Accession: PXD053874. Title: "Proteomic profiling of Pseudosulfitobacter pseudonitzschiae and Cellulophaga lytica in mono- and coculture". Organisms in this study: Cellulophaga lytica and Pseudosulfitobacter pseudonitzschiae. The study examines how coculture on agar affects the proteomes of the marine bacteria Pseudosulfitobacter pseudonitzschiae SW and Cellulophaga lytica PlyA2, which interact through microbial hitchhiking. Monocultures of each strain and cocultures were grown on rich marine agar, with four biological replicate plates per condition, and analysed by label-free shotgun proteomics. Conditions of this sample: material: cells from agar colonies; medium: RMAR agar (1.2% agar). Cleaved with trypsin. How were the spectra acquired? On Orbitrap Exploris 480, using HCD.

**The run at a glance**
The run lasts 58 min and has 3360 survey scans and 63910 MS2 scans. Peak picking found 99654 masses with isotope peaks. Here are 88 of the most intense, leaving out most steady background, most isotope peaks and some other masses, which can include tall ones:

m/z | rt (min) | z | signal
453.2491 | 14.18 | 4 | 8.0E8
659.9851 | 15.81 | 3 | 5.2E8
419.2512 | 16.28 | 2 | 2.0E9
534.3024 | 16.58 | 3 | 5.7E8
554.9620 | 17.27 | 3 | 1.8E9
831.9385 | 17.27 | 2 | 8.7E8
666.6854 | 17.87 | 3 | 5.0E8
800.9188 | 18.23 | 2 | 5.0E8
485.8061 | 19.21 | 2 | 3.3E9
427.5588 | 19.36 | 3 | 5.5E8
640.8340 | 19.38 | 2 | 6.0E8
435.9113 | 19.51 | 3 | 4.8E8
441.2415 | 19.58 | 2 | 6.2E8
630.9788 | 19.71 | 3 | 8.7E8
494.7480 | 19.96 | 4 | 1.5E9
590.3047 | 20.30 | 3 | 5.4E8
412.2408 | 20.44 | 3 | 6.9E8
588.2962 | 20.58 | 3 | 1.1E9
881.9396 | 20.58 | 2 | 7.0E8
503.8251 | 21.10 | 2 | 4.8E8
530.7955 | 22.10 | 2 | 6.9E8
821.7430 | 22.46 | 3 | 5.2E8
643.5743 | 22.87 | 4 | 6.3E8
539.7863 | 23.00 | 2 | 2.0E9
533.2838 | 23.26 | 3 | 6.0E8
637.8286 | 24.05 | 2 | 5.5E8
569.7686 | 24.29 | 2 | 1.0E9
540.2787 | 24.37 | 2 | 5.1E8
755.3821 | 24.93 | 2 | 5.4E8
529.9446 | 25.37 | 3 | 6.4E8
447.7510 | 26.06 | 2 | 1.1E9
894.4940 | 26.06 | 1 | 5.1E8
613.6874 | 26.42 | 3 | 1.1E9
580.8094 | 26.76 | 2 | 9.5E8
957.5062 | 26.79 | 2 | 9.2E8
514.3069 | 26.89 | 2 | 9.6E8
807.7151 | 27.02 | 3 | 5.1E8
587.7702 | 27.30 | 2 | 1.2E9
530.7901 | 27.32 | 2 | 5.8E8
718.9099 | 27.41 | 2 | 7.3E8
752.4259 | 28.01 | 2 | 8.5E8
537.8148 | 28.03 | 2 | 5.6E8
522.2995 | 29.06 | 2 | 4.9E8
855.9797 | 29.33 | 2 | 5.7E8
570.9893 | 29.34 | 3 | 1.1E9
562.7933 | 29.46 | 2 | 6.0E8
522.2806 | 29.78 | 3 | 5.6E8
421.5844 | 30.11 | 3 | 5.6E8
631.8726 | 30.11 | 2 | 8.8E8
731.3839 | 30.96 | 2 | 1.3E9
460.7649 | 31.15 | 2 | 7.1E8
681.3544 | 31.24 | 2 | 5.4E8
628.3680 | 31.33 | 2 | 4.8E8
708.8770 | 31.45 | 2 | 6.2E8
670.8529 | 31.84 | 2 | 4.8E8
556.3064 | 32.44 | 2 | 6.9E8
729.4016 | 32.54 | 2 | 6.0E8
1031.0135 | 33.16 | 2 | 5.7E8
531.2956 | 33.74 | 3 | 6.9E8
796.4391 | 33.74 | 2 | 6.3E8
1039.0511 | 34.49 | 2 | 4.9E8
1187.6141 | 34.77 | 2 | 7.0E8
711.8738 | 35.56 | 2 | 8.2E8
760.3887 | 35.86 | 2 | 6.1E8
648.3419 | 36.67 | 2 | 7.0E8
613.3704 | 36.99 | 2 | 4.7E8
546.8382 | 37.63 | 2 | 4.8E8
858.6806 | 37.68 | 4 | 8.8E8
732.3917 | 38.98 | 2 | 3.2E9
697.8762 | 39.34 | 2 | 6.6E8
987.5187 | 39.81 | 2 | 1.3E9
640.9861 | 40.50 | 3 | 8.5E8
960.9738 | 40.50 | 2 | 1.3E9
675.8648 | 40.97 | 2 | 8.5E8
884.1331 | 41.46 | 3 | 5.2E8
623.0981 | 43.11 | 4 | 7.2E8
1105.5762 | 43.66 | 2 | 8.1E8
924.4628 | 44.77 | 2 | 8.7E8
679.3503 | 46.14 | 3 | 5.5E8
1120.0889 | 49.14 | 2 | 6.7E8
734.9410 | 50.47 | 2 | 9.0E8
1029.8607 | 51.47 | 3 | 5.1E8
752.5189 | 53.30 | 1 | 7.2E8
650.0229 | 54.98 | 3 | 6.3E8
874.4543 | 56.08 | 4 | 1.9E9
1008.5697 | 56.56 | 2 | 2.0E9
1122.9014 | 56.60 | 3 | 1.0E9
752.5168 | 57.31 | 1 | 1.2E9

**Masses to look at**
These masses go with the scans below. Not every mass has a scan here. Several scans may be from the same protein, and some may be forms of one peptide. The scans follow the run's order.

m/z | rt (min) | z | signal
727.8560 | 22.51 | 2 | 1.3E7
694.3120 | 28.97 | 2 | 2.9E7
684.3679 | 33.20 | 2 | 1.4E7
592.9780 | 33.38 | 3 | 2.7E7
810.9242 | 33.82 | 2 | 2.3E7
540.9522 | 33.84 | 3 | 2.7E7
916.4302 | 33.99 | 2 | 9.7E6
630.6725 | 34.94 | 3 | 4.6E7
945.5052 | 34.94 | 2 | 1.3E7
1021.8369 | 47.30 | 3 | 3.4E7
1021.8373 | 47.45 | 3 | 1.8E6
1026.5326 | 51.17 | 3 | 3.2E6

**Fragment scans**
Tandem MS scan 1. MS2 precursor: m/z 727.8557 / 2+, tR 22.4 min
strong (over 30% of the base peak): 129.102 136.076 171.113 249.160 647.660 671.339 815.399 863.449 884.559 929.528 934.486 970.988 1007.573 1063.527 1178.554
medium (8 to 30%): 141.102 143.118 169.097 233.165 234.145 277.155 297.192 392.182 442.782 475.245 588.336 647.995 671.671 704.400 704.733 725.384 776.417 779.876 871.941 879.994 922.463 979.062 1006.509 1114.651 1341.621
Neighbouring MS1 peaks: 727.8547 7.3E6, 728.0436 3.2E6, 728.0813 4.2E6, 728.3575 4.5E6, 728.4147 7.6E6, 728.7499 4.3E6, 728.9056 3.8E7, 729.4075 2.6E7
Candidate peptides:
1. LYDEASNSDLISK - confident
Peak identities:
234.145 y2
776.417 y7
863.449 y8
934.486 y9
1063.527 y10
1178.554 y11
1341.621 y12
277.155 b2
392.182 b3
129.102 y1-18
249.160 a2
136.076 immonium Y

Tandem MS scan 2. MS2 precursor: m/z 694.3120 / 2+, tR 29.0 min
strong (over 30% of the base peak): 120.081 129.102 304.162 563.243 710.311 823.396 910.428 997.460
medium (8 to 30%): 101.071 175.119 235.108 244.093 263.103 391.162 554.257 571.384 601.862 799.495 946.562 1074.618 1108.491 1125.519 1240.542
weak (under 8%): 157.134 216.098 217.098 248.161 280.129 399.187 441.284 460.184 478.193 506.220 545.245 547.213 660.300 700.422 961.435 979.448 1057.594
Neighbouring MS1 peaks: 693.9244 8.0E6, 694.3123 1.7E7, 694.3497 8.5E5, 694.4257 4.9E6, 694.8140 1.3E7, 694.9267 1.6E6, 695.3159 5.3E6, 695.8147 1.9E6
Candidate peptides:
1. FDQSSLFGSDER - confident
Peak identities:
175.119 y1
304.162 y2
506.220 y4
563.243 y5
710.311 y6
823.396 y7
910.428 y8
997.460 y9
1125.519 y10
1240.542 y11
263.103 b2
391.162 b3
478.193 b4
979.448 y9-18
1108.491 y10-17
554.257 y10-18^2
460.184 b4-18
547.213 b5-18
660.300 b6-18
235.108 a2
216.098 int. QS
244.093 int. DQ
101.071 immonium Q
120.081 immonium F

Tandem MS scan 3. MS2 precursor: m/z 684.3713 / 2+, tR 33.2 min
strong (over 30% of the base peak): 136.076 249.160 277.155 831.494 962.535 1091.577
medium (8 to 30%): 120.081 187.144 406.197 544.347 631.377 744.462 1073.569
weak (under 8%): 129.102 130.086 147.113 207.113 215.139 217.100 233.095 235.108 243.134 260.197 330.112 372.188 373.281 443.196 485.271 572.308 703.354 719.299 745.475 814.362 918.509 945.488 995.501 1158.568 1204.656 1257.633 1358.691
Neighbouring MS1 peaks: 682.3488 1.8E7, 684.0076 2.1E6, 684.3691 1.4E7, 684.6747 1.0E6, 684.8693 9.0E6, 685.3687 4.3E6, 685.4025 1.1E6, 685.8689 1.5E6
Candidate peptides:
1. YIEMSLSGNIIK - probable
Peak identities:
147.113 y1
260.197 y2
373.281 y3
544.347 y5
631.377 y6
744.462 y7
831.494 y8
962.535 y9
1091.577 y10
1204.656 y11
277.155 b2
406.197 b3
129.102 y1-18
130.086 y1-17
1073.569 y10-18
249.160 a2
215.139 int. IE-28
243.134 int. IE
372.188 int. LSGN
136.076 immonium Y
Further peaks fit a co-eluting peptide: FSAGDTITVYYEIKEGEK (3+), giving b2 235.108, y8 995.501, y9 1158.568, y10 1257.633, y11 1358.691

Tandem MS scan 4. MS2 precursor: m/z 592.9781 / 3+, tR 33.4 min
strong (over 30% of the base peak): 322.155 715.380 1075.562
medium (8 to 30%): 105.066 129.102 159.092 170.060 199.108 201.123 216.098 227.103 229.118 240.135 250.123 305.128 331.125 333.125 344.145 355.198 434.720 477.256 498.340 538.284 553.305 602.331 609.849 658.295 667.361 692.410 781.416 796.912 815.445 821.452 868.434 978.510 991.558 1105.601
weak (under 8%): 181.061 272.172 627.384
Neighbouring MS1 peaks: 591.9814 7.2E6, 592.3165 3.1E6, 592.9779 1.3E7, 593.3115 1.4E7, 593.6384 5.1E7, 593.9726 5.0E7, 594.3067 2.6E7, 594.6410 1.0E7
Candidate peptides:
1. SQDLDINGIEEFKLR - confident
Peak identities:
692.410 y5
821.452 y6
991.558 y8
1105.601 y9
553.305 y9^2
609.849 y10^2
667.361 y11^2
781.416 y13^2
216.098 b2
331.125 b3
344.145 int. DLD

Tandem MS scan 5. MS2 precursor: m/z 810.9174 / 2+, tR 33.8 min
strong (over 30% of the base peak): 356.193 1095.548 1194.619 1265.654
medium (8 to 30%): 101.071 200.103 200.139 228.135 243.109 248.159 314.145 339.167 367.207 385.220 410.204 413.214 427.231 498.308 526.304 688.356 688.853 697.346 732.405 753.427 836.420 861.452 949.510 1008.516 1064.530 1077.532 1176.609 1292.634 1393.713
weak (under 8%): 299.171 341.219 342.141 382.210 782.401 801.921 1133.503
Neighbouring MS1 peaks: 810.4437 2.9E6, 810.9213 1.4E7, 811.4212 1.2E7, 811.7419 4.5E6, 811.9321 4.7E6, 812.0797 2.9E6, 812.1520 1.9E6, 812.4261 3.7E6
Candidate peptides:
1. LNQAVSFESFLHTK - probable
Peak identities:
248.159 y2
385.220 y3
498.308 y4
732.405 y6
861.452 y7
1008.516 y8
1095.548 y9
1194.619 y10
1265.654 y11
1393.713 y12
228.135 b2
356.193 b3
427.231 b4
526.304 b5
367.207 y3-18
1077.532 y9-18
1176.609 y10-18
688.356 y12-18^2
688.853 y12-17^2
339.167 b3-17
410.204 b4-17
200.139 a2
801.921 precursor-18^2
200.103 int. QA
243.109 int. NQ
299.171 int. QAV
314.145 int. NQA
413.214 int. NQAV
101.071 immonium Q

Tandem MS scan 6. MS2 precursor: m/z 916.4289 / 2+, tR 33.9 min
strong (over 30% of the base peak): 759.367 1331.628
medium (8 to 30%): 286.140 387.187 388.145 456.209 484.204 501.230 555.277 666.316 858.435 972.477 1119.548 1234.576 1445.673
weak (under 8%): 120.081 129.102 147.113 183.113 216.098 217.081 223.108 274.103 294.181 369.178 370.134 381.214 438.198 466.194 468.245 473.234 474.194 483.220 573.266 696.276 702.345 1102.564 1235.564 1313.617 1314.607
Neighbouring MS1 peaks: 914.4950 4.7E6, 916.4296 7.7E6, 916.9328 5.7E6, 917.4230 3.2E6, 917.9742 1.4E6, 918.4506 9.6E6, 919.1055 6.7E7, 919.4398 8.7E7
Candidate peptides:
1. IGDTNPDFNVGFSSSFK - confident
Peak identities:
147.113 y1
294.181 y2
381.214 y3
468.245 y4
555.277 y5
702.345 y6
759.367 y7
858.435 y8
972.477 y9
1119.548 y10
1234.576 y11
1331.628 y12
666.316 y12^2
1445.673 y13
286.140 b3
387.187 b4
501.230 b5
129.102 y1-18
1313.617 y12-18
1314.607 y12-17
369.178 b4-18
483.220 b5-18
484.204 b5-17
473.234 a5
216.098 int. TN
217.081 int. DT
274.103 int. GDT
388.145 int. GDTN
573.266 int. PDFNV
120.081 immonium F

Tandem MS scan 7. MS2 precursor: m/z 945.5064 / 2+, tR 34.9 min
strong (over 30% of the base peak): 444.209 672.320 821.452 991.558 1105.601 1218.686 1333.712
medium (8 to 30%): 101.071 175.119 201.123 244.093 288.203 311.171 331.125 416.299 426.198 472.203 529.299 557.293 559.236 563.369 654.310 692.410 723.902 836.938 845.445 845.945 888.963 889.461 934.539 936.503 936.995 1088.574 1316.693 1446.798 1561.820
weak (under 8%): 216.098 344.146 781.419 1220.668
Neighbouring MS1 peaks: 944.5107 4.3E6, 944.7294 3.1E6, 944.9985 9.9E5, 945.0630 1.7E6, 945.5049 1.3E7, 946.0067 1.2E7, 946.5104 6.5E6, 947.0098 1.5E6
Compared with scan 4, this peptide measures about 113.09 Da heavier. Recurring here: scan 4's y5, y6, y8, y9 and y13^2. Shifted by that mass, divided by the ion's charge: scan 4's b3 to 444.209 (b4 here), y11^2 to 723.902 (y12^2 here).
Candidate peptides:
1. LSQDLDINGIEEFKLR - confident
Peak identities:
175.119 y1
288.203 y2
416.299 y3
563.369 y4
692.410 y5
821.452 y6
934.539 y7
991.558 y8
1105.601 y9
1218.686 y10
1333.712 y11
1446.798 y12
723.902 y12^2
1561.820 y13
781.419 y13^2
845.445 y14^2
888.963 y15^2
201.123 b2
444.209 b4
557.293 b5
672.320 b6
1088.574 y9-17
1316.693 y11-17
836.938 y14-17^2
311.171 b3-18
426.198 b4-18
654.310 b6-18
529.299 a5
936.503 precursor-18^2
936.995 precursor-17^2
216.098 int. SQ
244.093 int. QD
331.125 int. SQD
344.146 int. DLD
472.203 int. QDLD
101.071 immonium Q
845.945 y14^2 M+1
889.461 y15^2 M+1

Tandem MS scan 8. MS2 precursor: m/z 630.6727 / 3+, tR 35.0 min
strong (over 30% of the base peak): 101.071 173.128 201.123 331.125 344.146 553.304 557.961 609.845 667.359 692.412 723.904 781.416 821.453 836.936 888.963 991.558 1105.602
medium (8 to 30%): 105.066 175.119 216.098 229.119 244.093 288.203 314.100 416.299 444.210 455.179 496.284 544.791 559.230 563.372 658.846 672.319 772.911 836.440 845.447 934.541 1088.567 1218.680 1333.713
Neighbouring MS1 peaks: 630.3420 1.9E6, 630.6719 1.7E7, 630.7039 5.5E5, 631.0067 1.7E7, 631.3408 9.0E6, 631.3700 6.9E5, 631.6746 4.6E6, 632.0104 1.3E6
Same neutral mass as scan 7, at another charge and at about the same time. The peaks in common include scan 7's y8, y9, y10, y11, y12^2, y13^2, y14^2 and y15^2.
Candidate peptides:
1. LSQDLDINGIEEFKLR - confident
Peak identities:
175.119 y1
288.203 y2
416.299 y3
563.372 y4
692.412 y5
821.453 y6
934.541 y7
991.558 y8
496.284 y8^2
1105.602 y9
553.304 y9^2
1218.680 y10
609.845 y10^2
1333.713 y11
667.359 y11^2
723.904 y12^2
781.416 y13^2
845.447 y14^2
888.963 y15^2
201.123 b2
444.210 b4
672.319 b6
1088.567 y9-17
544.791 y9-17^2
658.846 y11-17^2
772.911 y13-17^2
836.440 y14-18^2
836.936 y14-17^2
173.128 a2
216.098 int. SQ
229.119 int. DL
244.093 int. QD
331.125 int. SQD
344.146 int. DLD
101.071 immonium Q

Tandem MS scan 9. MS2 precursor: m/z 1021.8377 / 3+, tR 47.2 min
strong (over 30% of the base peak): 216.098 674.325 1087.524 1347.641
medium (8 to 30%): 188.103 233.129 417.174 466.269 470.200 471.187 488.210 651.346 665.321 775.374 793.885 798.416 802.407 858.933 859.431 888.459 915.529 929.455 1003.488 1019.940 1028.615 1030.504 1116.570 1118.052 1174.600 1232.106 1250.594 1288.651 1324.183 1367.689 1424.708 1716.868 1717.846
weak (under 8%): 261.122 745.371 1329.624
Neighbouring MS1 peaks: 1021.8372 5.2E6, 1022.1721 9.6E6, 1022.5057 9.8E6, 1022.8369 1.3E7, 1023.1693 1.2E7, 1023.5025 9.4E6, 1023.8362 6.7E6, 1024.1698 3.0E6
Candidate peptides:
1. NTNSAIDIFRVEENLPYGTMFGQTFAK - confident
Peak identities:
466.269 y4
651.346 y6
798.416 y7
929.455 y8
1030.504 y9
1087.524 y10
1250.594 y11
1347.641 y12
674.325 y12^2
1118.052 y19^2
1174.600 y20^2
1232.106 y21^2
1288.651 y22^2
1367.689 y24^2
1424.708 y25^2
216.098 b2
417.174 b4
488.210 b5
745.371 b13^2
1716.868 b15
858.933 b15^2
1329.624 y12-18
665.321 y12-18^2
470.200 b5-18
471.187 b5-17
793.885 b14-17^2
188.103 a2
233.129 int. PY-28
261.122 int. PY
859.431 b15^2 M+1

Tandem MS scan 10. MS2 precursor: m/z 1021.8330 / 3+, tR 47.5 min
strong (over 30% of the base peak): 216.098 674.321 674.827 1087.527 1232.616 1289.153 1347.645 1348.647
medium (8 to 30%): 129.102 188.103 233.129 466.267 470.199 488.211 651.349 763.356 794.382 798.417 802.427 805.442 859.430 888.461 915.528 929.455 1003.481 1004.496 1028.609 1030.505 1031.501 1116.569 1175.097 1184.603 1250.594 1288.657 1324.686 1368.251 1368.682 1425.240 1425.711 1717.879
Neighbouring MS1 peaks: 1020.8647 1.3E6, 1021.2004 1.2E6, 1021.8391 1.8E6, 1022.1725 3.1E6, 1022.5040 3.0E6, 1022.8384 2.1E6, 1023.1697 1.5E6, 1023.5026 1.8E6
The same precursor as scan 9 and at about the same time. Recurring here: scan 9's y7, y8, y9, y10, y11, y12, y12^2 and y22^2.
Candidate peptides:
1. NTNSAIDIFRVEENLPYGTMFGQTFAK - probable
Peak identities:
466.267 y4
651.349 y6
798.417 y7
929.455 y8
1030.505 y9
1087.527 y10
1250.594 y11
1347.645 y12
674.321 y12^2
1288.657 y22^2
216.098 b2
488.211 b5
129.102 y1-18
470.199 b5-18
188.103 a2
674.827 y12^2 M+1
1031.501 y9 M+1
1348.647 y12 M+1

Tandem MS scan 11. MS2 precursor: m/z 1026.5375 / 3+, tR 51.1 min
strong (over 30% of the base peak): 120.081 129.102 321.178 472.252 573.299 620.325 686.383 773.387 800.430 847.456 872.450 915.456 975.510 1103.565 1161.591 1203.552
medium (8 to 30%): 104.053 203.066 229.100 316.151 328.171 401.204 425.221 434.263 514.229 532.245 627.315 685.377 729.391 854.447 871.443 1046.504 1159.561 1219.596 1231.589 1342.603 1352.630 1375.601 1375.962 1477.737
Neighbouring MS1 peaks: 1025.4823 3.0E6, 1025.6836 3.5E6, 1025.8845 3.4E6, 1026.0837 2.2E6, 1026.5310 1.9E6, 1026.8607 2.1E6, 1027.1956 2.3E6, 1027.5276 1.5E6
Candidate peptides:
1. TIDAMIQVPLSGVAGFSTQWQNIGEISSK - probable
Peak identities:
321.178 y3
434.263 y4
620.325 y6
847.456 y8
975.510 y9
1161.591 y10
1477.737 y13
1103.565 y21^2
401.204 b4
532.245 b5
773.387 b7
872.450 b8
129.102 y1-18
514.229 b5-18
627.315 b6-18
854.447 b8-18
104.053 immonium M
120.081 immonium F

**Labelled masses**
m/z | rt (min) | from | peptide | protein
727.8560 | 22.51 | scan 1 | LYDEASNSDLISK | TonB-dependent receptor plug (F0REY7)
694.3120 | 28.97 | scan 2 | FDQSSLFGSDER | TonB-dependent receptor plug (F0REY7)
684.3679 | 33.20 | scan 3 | YIEMSLSGNIIK | TonB-dependent receptor plug (F0REY7)
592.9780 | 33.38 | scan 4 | SQDLDINGIEEFKLR | TonB-dependent receptor plug (F0REY7)
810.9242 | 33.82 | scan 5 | LNQAVSFESFLHTK | oxoglutarate dehydrogenase (succinyl-transferring) (F0RC09)
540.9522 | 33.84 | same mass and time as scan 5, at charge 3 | LNQAVSFESFLHTK | oxoglutarate dehydrogenase (succinyl-transferring) (F0RC09)
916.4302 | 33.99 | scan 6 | IGDTNPDFNVGFSSSFK | TonB-dependent receptor plug (F0REY7)
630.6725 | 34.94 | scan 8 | LSQDLDINGIEEFKLR | TonB-dependent receptor plug (F0REY7)
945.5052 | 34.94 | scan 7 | LSQDLDINGIEEFKLR | TonB-dependent receptor plug (F0REY7)
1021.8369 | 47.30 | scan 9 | NTNSAIDIFRVEENLPYGTMFGQTFAK | TonB-dependent receptor plug (F0REY7)
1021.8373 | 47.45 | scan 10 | NTNSAIDIFRVEENLPYGTMFGQTFAK | TonB-dependent receptor plug (F0REY7)
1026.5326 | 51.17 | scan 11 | TIDAMIQVPLSGVAGFSTQWQNIGEISSK | TonB-dependent receptor plug (F0REY7)

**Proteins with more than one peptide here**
- Scans 1, 2, 3, 4, 6, 7, 8, 9, 10 and 11: 8 peptides of TonB-dependent receptor plug (Celly_2141, F0REY7). These scans cover residues 607-618, 631-646, 714-754, 785-811 and 860-889 of its 1033 residues.